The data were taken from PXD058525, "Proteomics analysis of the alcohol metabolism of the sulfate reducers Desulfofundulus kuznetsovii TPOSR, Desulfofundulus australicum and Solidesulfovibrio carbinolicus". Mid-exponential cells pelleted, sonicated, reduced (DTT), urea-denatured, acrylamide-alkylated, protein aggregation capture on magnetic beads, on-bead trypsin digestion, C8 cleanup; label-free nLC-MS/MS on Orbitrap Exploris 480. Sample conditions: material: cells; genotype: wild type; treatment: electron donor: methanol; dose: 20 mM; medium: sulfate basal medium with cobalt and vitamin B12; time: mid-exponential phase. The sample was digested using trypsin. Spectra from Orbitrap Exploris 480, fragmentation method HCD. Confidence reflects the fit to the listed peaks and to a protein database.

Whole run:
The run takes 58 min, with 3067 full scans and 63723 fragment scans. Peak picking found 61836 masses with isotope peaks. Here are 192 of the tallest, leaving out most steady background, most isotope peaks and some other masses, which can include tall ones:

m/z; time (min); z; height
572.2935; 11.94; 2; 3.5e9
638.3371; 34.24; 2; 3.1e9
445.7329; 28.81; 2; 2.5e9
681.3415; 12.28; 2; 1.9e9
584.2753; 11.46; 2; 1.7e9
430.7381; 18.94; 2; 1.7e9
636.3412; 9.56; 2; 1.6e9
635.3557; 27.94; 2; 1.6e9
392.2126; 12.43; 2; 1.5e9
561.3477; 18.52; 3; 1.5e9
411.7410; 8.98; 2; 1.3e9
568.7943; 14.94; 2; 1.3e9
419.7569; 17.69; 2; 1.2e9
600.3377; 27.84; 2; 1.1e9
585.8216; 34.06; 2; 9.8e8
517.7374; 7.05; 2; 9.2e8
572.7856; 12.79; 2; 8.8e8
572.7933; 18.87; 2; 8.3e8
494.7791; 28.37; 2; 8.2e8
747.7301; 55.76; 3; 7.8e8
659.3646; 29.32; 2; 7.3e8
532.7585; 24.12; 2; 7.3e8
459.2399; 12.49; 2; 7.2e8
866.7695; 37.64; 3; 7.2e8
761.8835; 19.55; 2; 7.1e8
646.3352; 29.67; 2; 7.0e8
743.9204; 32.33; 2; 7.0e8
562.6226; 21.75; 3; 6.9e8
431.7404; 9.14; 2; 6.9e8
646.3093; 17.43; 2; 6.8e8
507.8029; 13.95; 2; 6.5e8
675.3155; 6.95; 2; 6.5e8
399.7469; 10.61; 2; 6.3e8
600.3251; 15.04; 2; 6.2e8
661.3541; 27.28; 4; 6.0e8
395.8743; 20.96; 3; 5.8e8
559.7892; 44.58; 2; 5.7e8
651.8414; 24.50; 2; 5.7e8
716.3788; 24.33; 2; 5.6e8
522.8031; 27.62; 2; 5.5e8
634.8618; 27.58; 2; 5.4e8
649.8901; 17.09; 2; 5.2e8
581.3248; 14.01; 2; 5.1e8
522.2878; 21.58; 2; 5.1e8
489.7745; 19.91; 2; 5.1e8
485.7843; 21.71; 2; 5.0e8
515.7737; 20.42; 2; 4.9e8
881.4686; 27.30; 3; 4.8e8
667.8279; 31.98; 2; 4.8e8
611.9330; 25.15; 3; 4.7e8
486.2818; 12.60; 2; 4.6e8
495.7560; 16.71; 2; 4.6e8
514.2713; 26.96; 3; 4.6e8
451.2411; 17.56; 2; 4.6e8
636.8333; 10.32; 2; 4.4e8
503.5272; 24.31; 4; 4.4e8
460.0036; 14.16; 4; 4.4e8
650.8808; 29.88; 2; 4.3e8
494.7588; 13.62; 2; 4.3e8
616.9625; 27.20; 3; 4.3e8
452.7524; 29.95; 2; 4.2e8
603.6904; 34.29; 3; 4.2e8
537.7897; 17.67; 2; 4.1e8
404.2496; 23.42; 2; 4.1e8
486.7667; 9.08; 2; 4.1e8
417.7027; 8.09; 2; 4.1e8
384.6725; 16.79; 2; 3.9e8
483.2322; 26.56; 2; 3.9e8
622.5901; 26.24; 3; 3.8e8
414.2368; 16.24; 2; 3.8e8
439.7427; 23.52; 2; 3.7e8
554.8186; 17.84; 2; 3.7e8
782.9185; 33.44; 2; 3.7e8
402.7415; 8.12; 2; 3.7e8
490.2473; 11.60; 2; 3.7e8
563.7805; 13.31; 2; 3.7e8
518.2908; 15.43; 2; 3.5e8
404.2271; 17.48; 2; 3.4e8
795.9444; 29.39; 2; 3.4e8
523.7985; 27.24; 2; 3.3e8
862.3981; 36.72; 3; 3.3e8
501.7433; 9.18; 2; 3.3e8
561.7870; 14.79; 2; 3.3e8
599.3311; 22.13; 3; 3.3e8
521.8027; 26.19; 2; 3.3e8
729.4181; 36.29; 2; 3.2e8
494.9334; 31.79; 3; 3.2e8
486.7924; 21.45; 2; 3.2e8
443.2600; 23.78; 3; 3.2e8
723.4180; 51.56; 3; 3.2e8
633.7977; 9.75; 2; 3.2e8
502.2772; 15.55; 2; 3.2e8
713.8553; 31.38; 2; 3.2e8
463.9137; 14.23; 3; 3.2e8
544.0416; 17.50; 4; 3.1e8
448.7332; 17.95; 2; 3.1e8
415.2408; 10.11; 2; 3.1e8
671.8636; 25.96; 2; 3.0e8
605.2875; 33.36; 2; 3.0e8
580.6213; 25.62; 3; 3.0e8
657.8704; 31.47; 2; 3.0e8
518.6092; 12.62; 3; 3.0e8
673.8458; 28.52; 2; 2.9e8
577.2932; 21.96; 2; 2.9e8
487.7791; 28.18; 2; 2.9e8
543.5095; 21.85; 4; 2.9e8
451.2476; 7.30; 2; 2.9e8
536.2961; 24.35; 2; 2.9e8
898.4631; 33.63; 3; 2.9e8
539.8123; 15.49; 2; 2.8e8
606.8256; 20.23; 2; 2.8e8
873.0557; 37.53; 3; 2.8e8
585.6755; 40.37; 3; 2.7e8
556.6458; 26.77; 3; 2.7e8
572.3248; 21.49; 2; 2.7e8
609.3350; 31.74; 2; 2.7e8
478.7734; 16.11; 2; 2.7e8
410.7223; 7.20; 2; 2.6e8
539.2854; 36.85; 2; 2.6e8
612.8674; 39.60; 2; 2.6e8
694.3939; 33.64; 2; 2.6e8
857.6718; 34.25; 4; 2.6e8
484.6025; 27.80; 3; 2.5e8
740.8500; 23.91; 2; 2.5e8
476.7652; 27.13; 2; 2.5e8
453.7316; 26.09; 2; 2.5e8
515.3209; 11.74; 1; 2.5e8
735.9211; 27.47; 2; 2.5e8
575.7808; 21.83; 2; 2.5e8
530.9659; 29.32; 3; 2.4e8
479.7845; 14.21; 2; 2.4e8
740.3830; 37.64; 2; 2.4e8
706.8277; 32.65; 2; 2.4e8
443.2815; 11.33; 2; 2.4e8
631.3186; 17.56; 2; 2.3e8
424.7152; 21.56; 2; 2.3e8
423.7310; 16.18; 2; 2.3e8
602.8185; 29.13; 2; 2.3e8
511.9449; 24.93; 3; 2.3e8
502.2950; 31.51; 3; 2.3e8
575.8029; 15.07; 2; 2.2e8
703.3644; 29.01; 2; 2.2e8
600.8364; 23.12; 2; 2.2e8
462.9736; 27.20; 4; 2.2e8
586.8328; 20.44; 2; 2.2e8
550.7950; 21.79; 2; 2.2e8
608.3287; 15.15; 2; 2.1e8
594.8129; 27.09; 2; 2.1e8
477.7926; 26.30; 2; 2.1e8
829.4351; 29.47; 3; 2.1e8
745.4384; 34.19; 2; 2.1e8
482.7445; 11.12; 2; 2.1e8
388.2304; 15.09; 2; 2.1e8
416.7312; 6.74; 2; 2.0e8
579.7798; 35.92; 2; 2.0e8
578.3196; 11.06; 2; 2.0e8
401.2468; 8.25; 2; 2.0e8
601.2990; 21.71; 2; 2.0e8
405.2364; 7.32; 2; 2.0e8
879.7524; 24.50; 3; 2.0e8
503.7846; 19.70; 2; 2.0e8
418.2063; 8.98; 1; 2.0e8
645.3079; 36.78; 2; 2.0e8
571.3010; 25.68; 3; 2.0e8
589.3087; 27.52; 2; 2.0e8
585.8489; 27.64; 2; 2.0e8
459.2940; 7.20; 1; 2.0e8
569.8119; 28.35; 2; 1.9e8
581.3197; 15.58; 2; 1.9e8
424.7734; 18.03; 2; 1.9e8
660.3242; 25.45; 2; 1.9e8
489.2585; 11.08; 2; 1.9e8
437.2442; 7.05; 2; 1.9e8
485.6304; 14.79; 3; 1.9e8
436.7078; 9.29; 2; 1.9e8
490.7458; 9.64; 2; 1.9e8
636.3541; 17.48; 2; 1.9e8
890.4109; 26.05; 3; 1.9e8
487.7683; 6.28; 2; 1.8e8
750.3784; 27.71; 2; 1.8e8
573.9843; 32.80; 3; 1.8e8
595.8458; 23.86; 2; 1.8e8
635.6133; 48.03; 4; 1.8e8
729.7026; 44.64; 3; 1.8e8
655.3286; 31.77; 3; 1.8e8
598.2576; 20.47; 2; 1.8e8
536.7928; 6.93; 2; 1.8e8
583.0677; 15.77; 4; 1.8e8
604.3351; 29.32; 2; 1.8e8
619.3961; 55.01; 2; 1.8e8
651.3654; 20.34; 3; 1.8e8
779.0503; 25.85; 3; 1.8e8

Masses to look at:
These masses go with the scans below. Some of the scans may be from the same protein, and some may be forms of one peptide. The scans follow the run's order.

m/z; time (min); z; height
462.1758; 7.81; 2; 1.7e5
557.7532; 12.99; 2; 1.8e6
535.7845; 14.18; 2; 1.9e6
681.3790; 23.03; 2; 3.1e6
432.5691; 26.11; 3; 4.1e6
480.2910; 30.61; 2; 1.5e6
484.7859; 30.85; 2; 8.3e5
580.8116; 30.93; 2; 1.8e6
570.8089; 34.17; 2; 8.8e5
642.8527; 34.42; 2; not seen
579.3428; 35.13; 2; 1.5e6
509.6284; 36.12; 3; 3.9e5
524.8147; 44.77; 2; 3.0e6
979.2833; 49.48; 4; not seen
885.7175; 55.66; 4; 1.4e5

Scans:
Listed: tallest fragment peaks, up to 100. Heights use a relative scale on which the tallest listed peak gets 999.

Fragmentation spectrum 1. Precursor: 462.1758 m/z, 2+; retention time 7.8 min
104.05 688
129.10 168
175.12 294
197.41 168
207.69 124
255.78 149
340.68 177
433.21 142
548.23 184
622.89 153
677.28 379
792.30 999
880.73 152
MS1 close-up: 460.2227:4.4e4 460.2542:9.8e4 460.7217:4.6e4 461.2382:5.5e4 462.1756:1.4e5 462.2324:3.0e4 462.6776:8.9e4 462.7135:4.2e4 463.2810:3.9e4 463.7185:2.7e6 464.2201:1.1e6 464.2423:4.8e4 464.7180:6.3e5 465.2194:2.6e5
Matched peaks: y1 (175.12); y3 (433.21); y4 (548.23); y5 (677.28); y6 (792.30); M immonium (104.05)
Candidate peptides:
1) MDEDEER (confidence 98%)
From: DNA helicase UvrD (C3Y92_02920, A0A4P6HH00, Solidesulfovibrio carbinolicus)

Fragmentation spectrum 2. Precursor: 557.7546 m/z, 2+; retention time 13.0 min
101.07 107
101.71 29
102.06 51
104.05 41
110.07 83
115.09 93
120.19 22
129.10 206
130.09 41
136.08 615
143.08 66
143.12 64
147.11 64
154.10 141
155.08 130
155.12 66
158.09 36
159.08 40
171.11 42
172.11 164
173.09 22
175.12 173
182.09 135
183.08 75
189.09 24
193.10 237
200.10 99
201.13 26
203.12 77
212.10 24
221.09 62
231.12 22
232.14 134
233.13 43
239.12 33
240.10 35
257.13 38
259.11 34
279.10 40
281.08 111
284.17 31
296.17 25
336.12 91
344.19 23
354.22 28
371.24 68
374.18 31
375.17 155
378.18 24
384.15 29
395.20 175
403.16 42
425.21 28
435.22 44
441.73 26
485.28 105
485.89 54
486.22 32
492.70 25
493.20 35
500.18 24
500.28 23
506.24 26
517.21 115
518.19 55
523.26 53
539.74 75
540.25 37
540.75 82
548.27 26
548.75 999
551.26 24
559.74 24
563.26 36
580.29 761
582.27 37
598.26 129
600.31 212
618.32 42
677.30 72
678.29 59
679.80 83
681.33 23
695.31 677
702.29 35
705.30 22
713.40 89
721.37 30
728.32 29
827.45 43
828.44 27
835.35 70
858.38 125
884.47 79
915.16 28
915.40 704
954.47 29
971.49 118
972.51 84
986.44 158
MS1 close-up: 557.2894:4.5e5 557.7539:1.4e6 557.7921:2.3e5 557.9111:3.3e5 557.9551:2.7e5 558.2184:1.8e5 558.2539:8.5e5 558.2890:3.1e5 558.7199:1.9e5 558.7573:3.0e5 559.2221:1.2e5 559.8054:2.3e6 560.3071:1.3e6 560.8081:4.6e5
Matched peaks: y1 (175.12); y2 (232.14); y3 (395.20); y4 (523.26); y5 (580.29); y6 (695.31); y7 (858.38); y8 (915.40); y9 (986.44); b2 (200.10); b3 (257.13); y1-NH3 (158.09); y3-NH3 (378.18); y4-NH3 (506.24); y5-NH3 (563.26); y6-H2O (677.30); y6-NH3 (678.29); b2-H2O (182.09); b2-NH3 (183.08); b3-H2O (239.12); b3-NH3 (240.10); b4-NH3 (403.16); b5-H2O (517.21); b5-NH3 (518.19); b7-H2O (702.29); a1 (101.07); a2 (172.11); parent-H2O 2+ (548.75); int GY-CO (193.10); int GY (221.09); int YD (279.10); int GYD (336.12); Y immonium (136.08)
Candidate peptides:
1) QAGYDGQYGR (confidence 99%)
From: DNA helicase UvrD (C3Y92_02920, A0A4P6HH00, Solidesulfovibrio carbinolicus)
Another precursor seems to contribute: AASGNIDNPVR [z=2] - b2 (143.08); y3 (371.24); y4 (485.28); y5 (600.31); y6 (713.40); y7 (827.45); y8 (884.47); y9 (971.49)

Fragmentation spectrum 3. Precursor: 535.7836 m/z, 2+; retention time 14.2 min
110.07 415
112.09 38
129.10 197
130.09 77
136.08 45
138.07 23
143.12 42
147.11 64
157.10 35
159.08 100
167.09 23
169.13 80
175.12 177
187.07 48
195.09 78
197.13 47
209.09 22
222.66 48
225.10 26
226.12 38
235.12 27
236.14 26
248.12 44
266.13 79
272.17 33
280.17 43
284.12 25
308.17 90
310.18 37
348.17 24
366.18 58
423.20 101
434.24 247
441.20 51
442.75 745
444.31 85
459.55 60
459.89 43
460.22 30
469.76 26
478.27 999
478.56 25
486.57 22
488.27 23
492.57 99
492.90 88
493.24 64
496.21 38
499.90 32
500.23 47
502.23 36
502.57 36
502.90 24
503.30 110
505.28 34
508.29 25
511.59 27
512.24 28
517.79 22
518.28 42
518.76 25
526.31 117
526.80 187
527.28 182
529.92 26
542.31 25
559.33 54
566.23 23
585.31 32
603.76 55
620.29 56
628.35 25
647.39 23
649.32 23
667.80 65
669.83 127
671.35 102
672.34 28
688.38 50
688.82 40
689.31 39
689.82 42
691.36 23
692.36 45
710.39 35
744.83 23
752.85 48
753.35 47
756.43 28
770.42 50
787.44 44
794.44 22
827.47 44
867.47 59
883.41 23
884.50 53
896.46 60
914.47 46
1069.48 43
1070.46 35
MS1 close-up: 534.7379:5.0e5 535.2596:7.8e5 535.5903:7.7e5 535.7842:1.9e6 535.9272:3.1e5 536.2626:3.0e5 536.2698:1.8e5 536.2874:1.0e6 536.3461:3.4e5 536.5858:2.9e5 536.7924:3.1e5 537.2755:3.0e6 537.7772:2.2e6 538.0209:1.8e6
Matched peaks: y1 (175.12); y3 (444.31); y4 (559.33); y4 2+ (280.17); y5 (688.38); y6 (787.44); y7 (884.50); y7 2+ (442.75); y8 2+ (478.27); b2 (187.07); b3 (284.12); b5 (512.24); b8 (896.46); y4-NH3 (542.31); y5-NH3 (671.35); y6-NH3 (770.42); y7-NH3 (867.47); y7-NH3 2+ (434.24); y8-NH3 2+ (469.76); a2 (159.08); parent-NH3 2+ (527.28); int PV-CO (169.13); int PV (197.13); int PVED (441.20); int PVEDLR (710.39); R-NH3 immonium (112.09)
Candidate peptides:
1) DAPVEDLRR (confidence 99%)
From: DNA helicase UvrD (C3Y92_02920, A0A4P6HH00, Solidesulfovibrio carbinolicus)

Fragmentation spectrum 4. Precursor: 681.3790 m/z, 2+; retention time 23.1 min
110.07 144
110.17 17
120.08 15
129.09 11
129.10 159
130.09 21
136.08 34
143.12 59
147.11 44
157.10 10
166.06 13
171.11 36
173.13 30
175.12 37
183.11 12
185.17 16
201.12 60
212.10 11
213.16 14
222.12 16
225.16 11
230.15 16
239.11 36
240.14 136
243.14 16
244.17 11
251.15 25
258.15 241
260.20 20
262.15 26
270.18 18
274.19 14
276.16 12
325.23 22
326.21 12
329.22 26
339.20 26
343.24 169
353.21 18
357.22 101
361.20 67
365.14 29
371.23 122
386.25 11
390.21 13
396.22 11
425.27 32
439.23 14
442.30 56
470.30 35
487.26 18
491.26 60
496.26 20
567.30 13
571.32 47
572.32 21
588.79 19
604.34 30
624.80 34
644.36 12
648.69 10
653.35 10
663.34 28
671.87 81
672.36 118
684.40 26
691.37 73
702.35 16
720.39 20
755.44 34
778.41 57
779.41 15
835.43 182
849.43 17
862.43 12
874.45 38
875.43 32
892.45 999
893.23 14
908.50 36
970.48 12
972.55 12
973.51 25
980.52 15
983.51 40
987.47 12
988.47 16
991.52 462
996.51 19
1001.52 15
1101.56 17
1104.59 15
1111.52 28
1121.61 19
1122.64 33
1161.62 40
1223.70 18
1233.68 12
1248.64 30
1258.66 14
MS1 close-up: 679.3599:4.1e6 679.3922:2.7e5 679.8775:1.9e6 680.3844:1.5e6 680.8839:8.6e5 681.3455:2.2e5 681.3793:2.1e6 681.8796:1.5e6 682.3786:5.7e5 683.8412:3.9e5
Matched peaks: y1 (175.12); y2 (262.15); y3 (390.21); y4 (491.26); y5 (604.34); y6 (691.37); y7 (778.41); y8 (835.43); y9 (892.45); y10 (991.52); y10 2+ (496.26); y11 (1104.59); y12 (1161.62); y13 (1248.64); b2 (201.12); b3 (258.15); b4 (371.23); b5 (470.30); b11 (972.55); y9-H2O (874.45); y9-NH3 (875.43); y10-H2O (973.51); y10-H2O 2+ (487.26); y12-H2O 2+ (572.32); b2-H2O (183.11); b3-H2O (240.14); b4-H2O (353.21); b8-H2O (653.35); a2 (173.13); a3 (230.15); a4 (343.24); a5 (442.30); parent-H2O 2+ (672.36); int VG-CO (129.10); int GL-CO (143.12); int VG (157.10); int GL (171.11); int LV-CO (185.17); int LV (213.16); int GLV (270.18); int SGLV (357.22)
Candidate peptides:
1) LSGLVGGSSLTQSR (confidence 99%)
From: DNA helicase UvrD (C3Y92_02920, A0A4P6HH00, Solidesulfovibrio carbinolicus)
Another precursor seems to contribute: VKGTIHWVSAAHALPAEVR [z=3] - y2 (274.19); b4 (386.25); y5 (571.32); y7 (755.44); y11 (1121.61)

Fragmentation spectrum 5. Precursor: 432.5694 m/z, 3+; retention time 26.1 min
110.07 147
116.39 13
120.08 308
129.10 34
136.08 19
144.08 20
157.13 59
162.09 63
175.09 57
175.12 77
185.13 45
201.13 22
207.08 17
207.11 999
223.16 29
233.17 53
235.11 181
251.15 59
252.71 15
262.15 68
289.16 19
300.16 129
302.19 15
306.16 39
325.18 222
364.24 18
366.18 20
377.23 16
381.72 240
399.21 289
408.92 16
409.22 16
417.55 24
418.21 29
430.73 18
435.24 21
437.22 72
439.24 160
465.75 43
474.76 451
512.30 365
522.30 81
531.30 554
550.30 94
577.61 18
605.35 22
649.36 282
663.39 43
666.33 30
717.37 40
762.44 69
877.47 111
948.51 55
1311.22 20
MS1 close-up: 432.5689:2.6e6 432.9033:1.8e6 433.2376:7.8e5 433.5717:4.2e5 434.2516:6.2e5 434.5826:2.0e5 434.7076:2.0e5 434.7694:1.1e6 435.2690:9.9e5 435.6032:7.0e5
Matched peaks: y1 (175.12); y2 (262.15); y3 (399.21); y4 (512.30); y5 (649.36); y5 2+ (325.18); y6 (762.44); y6 2+ (381.72); y7 (877.47); y7 2+ (439.24); y8 (948.51); y8 2+ (474.76); y9 2+ (531.30); b2 (235.11); y8-H2O 2+ (465.75); a2 (207.11); int LA-CO (157.13); int LA (185.13); int LH-CO (223.16); int LH (251.15); int LAD (300.16); int LHI (364.24); int DLH (366.18); int ADLH (437.22); H immonium (110.07); F immonium (120.08)
Candidate peptides:
1) SFLADLHIHSR (confidence 99%)
From: DNA helicase UvrD (C3Y92_02920, A0A4P6HH00, Solidesulfovibrio carbinolicus)

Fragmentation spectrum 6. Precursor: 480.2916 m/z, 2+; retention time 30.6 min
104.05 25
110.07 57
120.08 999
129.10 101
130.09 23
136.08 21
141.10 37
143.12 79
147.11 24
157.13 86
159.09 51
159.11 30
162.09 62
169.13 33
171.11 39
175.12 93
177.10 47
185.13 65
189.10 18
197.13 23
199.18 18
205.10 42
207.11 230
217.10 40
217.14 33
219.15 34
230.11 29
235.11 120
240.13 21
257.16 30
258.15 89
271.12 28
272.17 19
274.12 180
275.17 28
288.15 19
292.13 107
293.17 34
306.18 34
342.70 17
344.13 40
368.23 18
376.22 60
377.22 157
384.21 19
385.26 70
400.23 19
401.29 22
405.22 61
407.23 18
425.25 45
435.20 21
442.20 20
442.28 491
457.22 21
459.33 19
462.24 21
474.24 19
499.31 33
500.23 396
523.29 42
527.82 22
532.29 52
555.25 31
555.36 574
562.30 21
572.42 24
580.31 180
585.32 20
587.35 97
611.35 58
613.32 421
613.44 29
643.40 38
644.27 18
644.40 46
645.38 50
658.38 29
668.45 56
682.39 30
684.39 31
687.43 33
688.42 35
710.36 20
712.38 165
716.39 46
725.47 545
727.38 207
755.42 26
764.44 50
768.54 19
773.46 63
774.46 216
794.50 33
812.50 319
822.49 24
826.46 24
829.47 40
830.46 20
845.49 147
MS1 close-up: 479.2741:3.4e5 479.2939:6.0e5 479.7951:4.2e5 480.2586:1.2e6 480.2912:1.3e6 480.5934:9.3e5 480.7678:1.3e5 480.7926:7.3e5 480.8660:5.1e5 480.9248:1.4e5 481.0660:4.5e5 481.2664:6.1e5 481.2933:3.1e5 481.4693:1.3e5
Matched peaks: y1 (175.12); y3 (385.26); y4 (442.28); y5 (555.36); y6 (668.45); y7 (725.47); y8 (812.50); b2 (235.11); b3 (292.13); b4 (405.22); y3-NH3 (368.23); y4-NH3 (425.25); y8-H2O (794.50); b2-H2O (217.10); b3-H2O (274.12); a2 (207.11); a4 (377.22); int GL-CO (143.12); int GL (171.11); int SGL-H2O (240.13); int SGL (258.15); F immonium (120.08)
Candidate peptides:
1) FSGLIGPLR (confidence 99%)
From: DNA helicase UvrD (C3Y92_02920, A0A4P6HH00, Solidesulfovibrio carbinolicus)
Another precursor seems to contribute: MRPDIVFGFTQK [z=3] - y1 (147.11); y2 (275.17); b2 (288.15); y3 (376.22); b4 (500.23); y4 (523.29); y5 (580.31); b5 (613.32); b6 (712.38); y6 (727.38)

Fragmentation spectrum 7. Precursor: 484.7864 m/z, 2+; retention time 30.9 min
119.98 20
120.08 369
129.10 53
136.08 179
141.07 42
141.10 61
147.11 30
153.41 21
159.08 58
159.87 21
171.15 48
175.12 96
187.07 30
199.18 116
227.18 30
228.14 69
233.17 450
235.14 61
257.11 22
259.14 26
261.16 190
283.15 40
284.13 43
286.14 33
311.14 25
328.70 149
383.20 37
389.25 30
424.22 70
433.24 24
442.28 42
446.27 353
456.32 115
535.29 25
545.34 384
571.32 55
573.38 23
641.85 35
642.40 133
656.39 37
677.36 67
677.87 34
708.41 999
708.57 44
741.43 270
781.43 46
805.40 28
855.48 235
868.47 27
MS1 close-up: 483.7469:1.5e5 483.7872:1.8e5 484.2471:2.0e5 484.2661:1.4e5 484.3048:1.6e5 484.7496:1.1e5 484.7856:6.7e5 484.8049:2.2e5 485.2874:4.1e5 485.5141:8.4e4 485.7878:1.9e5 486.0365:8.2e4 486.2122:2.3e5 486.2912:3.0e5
Matched peaks: y1 (175.12); y3 (389.25); y4 (446.27); y5 (545.34); y6 (708.41); y7 (855.48); b2 (261.16); b3 (424.22); y2-NH3 (259.14); a2 (233.17); int FY-CO (283.15); int FY (311.14); F immonium (120.08); Y immonium (136.08)
Candidate peptides:
1) LFYVGLTR (confidence 99%)
From: DNA helicase UvrD (C3Y92_02920, A0A4P6HH00, Solidesulfovibrio carbinolicus)

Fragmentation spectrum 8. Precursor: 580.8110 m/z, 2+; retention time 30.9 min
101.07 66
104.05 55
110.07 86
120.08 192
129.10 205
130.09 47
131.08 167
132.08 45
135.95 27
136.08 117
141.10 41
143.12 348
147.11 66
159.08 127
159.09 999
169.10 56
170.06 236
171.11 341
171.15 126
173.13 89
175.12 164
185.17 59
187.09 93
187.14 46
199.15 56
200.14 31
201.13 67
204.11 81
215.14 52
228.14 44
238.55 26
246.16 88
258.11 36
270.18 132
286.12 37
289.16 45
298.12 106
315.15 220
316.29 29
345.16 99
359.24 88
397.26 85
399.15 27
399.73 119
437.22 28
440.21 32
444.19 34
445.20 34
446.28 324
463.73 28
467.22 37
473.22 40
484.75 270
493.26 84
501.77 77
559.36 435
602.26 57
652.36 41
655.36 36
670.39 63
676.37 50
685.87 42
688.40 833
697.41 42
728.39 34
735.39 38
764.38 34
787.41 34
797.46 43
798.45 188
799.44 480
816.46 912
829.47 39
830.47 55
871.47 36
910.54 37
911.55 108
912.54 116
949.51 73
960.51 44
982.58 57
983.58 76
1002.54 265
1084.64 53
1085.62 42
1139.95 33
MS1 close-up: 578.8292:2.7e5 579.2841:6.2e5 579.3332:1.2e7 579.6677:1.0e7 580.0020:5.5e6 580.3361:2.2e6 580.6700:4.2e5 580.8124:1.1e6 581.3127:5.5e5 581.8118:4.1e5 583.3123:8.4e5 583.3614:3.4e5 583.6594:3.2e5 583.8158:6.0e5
Matched peaks: y1 (175.12); y2 (246.16); y3 (359.24); y4 (446.28); y5 (559.36); y6 (688.40); y7 (816.46); y8 (1002.54); y8 2+ (501.77); b2 (159.08); b3 (345.16); b4 (473.22); b5 (602.26); y6-H2O (670.39); y7-H2O (798.45); y7-NH3 (799.44); y7-H2O 2+ (399.73); y8-NH3 2+ (493.26); a2 (131.08); int LS-CO (173.13); int LS (201.13); int WQ (315.15); int WQE (444.19); Q immonium (101.07); W immonium (159.09)
Candidate peptides:
1) SAWQELSLAR (confidence 99%)
From: DNA helicase UvrD (C3Y92_02920, A0A4P6HH00, Solidesulfovibrio carbinolicus)
Another precursor seems to contribute: AVVVGGGNTALTDALHLK [z=3] - y1 (147.11); b2 (171.11); b3 (270.18); y3 (397.26); y7 (797.46); y8 (910.54)

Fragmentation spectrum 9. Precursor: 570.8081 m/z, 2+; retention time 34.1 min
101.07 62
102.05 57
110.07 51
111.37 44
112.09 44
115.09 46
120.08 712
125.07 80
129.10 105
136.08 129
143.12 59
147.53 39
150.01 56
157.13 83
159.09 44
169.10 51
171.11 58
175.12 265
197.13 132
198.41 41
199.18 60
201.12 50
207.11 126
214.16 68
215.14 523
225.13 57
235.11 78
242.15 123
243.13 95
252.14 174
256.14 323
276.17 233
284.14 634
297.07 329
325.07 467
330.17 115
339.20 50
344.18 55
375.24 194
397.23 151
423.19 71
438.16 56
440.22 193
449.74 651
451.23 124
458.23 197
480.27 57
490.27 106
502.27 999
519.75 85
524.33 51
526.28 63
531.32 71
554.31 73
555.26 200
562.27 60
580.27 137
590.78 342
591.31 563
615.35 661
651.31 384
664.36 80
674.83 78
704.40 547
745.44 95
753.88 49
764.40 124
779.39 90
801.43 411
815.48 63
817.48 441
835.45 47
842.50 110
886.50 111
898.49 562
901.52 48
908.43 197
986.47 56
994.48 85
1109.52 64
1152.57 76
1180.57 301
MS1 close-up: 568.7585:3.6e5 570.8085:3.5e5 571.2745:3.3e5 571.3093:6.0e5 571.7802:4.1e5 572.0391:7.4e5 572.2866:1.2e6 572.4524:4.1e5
Matched peaks: y1 (175.12); y2 (276.17); y4 (502.27); y5 (615.35); y6 (801.43); y7 (898.49); y7 2+ (449.74); b2 (243.13); b4 (526.28); b2-H2O (225.13); a1 (102.05); a2 (215.14); int IPW (397.23); R-NH3 immonium (112.09); W immonium (159.09)
Candidate peptides:
1) EIPWLPETR (confidence 99%)
From: DNA helicase UvrD (C3Y92_02920, A0A4P6HH00, Solidesulfovibrio carbinolicus)
Another precursor seems to contribute: GHYTRFEFAAPATAIAEFER [z=4] - y3 (451.23); y4 (580.27); y5 (651.31); y6 (764.40); b10 (1180.57)

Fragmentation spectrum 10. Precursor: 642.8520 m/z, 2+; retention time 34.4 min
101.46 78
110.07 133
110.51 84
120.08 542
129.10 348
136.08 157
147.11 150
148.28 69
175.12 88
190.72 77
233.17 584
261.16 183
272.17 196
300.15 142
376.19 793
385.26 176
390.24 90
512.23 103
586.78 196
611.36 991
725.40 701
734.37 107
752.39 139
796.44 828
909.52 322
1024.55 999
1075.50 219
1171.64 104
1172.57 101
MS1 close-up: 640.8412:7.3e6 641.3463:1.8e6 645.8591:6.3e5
Matched peaks: y1 (175.12); y2 (272.17); y3 (385.26); y5 (611.36); y6 (725.40); y7 (796.44); y8 (909.52); y9 (1024.55); b2 (261.16); b3 (376.19); a2 (233.17); int DLA (300.15); F immonium (120.08)
Candidate peptides:
1) LFDLANPELPR (confidence 99%)
From: DNA helicase UvrD (C3Y92_02920, A0A4P6HH00, Solidesulfovibrio carbinolicus)

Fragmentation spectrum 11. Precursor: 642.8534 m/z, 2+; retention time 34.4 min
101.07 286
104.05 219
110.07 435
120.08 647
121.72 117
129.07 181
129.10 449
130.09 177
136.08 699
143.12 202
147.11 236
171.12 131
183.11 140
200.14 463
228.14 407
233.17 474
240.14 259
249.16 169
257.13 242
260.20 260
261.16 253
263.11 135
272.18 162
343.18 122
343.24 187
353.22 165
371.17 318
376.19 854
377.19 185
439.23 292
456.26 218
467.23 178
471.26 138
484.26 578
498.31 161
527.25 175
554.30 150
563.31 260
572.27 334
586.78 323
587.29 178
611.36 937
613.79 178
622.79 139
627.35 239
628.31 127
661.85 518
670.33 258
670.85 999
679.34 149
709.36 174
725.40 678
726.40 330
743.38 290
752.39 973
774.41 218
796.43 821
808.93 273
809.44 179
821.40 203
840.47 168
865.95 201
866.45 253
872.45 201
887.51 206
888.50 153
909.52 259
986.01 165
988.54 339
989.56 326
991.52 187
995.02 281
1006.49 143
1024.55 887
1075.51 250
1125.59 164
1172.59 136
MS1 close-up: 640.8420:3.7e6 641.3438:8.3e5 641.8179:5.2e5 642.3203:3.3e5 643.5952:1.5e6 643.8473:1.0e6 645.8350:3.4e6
Same precursor as scan 10 and at about the same time. Recurring here: scan 10's b2, b3, y2, y5, y6, y7, y8 and y9.
Matched peaks: y2 (272.18); y5 (611.36); y6 (725.40); y7 (796.43); y8 (909.52); y9 (1024.55); b2 (261.16); b3 (376.19); b4-H2O (471.26); a2 (233.17); F immonium (120.08)
Candidate peptides:
1) LFDLANPELPR (confidence 99%)
From: DNA helicase UvrD (C3Y92_02920, A0A4P6HH00, Solidesulfovibrio carbinolicus)

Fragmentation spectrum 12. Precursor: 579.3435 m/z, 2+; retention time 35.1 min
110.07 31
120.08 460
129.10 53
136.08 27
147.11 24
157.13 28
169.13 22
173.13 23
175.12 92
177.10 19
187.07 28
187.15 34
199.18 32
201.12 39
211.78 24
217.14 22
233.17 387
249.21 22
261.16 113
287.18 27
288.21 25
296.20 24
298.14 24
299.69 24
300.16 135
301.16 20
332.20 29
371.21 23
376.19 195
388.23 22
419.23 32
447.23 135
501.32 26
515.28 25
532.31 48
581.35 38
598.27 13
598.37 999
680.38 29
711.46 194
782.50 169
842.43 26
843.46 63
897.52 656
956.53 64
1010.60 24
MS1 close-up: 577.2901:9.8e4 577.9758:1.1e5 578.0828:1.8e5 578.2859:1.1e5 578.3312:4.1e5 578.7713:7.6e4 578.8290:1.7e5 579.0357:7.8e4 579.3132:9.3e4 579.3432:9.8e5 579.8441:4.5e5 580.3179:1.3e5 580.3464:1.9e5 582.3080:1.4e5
Matched peaks: y1 (175.12); y4 (388.23); y5 (501.32); y6 (598.37); y6 2+ (299.69); y7 (711.46); y8 (782.50); y9 (897.52); y10 (1010.60); b2 (261.16); b3 (376.19); b4 (447.23); y4-NH3 (371.21); y6-NH3 (581.35); a2 (233.17); a4 (419.23); int DA (187.07); int LDA (300.16); F immonium (120.08)
Candidate peptides:
1) FLDALPLGGVR (confidence 99%)
From: DNA helicase UvrD (C3Y92_02920, A0A4P6HH00, Solidesulfovibrio carbinolicus)

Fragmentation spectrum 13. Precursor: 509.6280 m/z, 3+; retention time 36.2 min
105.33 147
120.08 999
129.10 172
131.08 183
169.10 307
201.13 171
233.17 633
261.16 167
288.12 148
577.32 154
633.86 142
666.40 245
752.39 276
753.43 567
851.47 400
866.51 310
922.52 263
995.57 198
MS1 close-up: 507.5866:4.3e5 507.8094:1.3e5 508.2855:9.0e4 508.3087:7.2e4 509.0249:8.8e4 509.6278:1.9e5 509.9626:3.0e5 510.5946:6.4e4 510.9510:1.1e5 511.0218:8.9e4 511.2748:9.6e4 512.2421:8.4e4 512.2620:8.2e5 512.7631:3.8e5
Matched peaks: y5 (666.40); y6 (753.43); y7 (866.51); y8 (995.57); y10 2+ (577.32); y11 2+ (633.86); b2 (261.16); a2 (233.17); int LS (201.13); int SAE (288.12); F immonium (120.08)
Candidate peptides:
1) FLLSAEISSIYKR (confidence 90%)
From: DNA helicase UvrD (C3Y92_02920, A0A4P6HH00, Solidesulfovibrio carbinolicus)

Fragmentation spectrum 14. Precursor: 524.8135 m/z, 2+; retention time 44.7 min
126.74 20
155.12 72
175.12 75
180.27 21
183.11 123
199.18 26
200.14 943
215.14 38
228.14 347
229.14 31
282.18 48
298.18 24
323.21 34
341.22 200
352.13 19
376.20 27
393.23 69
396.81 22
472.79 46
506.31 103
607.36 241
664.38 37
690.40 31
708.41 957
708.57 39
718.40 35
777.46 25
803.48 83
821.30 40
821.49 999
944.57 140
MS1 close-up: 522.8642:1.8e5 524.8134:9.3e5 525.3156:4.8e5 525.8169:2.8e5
Matched peaks: y1 (175.12); y3 (393.23); y4 (506.31); y5 (607.36); y6 (708.41); y7 (821.49); b2 (228.14); b3 (341.22); b7 (803.48); y3-NH3 (376.20); y6-H2O (690.40); b3-H2O (323.21); a2 (200.14); int LT (215.14)
Candidate peptides:
1) NLLTTLFAR (confidence 99%)
From: DNA helicase UvrD (C3Y92_02920, A0A4P6HH00, Solidesulfovibrio carbinolicus)

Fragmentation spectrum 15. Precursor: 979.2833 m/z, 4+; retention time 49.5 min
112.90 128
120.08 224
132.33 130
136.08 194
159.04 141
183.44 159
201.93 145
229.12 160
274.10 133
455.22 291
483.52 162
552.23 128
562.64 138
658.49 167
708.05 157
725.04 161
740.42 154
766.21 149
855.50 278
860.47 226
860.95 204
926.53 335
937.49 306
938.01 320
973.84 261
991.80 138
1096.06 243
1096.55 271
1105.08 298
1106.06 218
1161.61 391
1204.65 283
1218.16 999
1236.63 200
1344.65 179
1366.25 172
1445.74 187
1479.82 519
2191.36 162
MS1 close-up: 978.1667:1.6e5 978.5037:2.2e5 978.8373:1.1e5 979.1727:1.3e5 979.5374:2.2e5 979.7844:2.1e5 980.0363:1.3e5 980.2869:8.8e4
Matched peaks: y9 (855.50); y10 (926.53); y15 (1479.82); y15 2+ (740.42); b16 2+ (860.47); b18 2+ (937.49); b20 3+ (708.05); b21 2+ (1105.08); b22 2+ (1161.61); b23 2+ (1218.16); b21-H2O 2+ (1096.06); b21-NH3 2+ (1096.55); int LD (229.12); int PLDE (455.22); F immonium (120.08)
Candidate peptides:
1) VLELADRETPVRPDGAPGFTSLIPLDEVAGEVLGVGPK (confidence 60%)
From: DNA helicase UvrD (C3Y92_02920, A0A4P6HH00, Solidesulfovibrio carbinolicus), if the peptide is right

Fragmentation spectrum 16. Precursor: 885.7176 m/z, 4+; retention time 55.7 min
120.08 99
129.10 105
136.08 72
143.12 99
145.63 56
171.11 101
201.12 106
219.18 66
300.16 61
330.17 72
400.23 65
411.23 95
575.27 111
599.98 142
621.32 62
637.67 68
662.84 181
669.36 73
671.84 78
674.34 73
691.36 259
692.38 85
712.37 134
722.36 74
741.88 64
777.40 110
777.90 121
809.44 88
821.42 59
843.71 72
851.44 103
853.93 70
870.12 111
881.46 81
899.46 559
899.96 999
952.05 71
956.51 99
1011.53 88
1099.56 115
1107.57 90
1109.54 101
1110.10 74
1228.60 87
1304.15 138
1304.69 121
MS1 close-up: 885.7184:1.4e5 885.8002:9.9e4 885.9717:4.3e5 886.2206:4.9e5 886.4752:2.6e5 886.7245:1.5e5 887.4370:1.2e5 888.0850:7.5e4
Matched peaks: y4 (400.23); y7 (691.36); y15 2+ (741.88); y16 2+ (777.40); y18 2+ (899.46); y18 3+ (599.98); y19 3+ (637.67); b2 (171.11); b3 (300.16); b7 (674.34); b8 (821.42); a2 (143.12); parent-NH3 4+ (881.46); int PALE (411.23); F immonium (120.08); y16 2+ iso1 (777.90); y18 2+ iso1 (899.96)
Candidate peptides:
1) GLEFGAVFLPALEDGLLPFAGSDFLSGKPGHPAGR (confidence 90%)
From: DNA helicase UvrD (C3Y92_02920, A0A4P6HH00, Solidesulfovibrio carbinolicus)

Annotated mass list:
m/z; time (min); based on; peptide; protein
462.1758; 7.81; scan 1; MDEDEER; DNA helicase UvrD (A0A4P6HH00)
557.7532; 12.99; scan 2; QAGYDGQYGR; DNA helicase UvrD (A0A4P6HH00)
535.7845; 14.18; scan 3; DAPVEDLRR; DNA helicase UvrD (A0A4P6HH00)
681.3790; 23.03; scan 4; LSGLVGGSSLTQSR; DNA helicase UvrD (A0A4P6HH00)
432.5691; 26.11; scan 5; SFLADLHIHSR; DNA helicase UvrD (A0A4P6HH00)
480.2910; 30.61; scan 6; FSGLIGPLR; DNA helicase UvrD (A0A4P6HH00)
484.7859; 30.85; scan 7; LFYVGLTR; DNA helicase UvrD (A0A4P6HH00)
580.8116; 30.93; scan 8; SAWQELSLAR; DNA helicase UvrD (A0A4P6HH00)
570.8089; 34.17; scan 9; EIPWLPETR; DNA helicase UvrD (A0A4P6HH00)
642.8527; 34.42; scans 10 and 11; LFDLANPELPR; DNA helicase UvrD (A0A4P6HH00)
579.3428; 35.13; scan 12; FLDALPLGGVR; DNA helicase UvrD (A0A4P6HH00)
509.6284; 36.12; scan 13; FLLSAEISSIYKR; DNA helicase UvrD (A0A4P6HH00)
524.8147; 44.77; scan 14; NLLTTLFAR; DNA helicase UvrD (A0A4P6HH00)
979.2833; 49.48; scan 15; VLELADRETPVRPDGAPGFTSLIPLDEVAGEVLGVGPK (uncertain); DNA helicase UvrD (A0A4P6HH00), if the peptide is right
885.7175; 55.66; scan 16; GLEFGAVFLPALEDGLLPFAGSDFLSGKPGHPAGR; DNA helicase UvrD (A0A4P6HH00)

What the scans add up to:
- Scans 1, 2, 3, 4, 5, 6, 7, 8, 9, 10, 11, 12, 13, 14 and 16: 14 peptides of DNA helicase UvrD (C3Y92_02920, A0A4P6HH00, Solidesulfovibrio carbinolicus). These scans cover residues 2-12, 75-83, 90-102, 356-364, 374-382, 402-411, 580-590, 595-604, 782-795, 813-821, 948-989, 991-998 and 1025-1035 of its 1055 residues. Scan 15 may belong here too.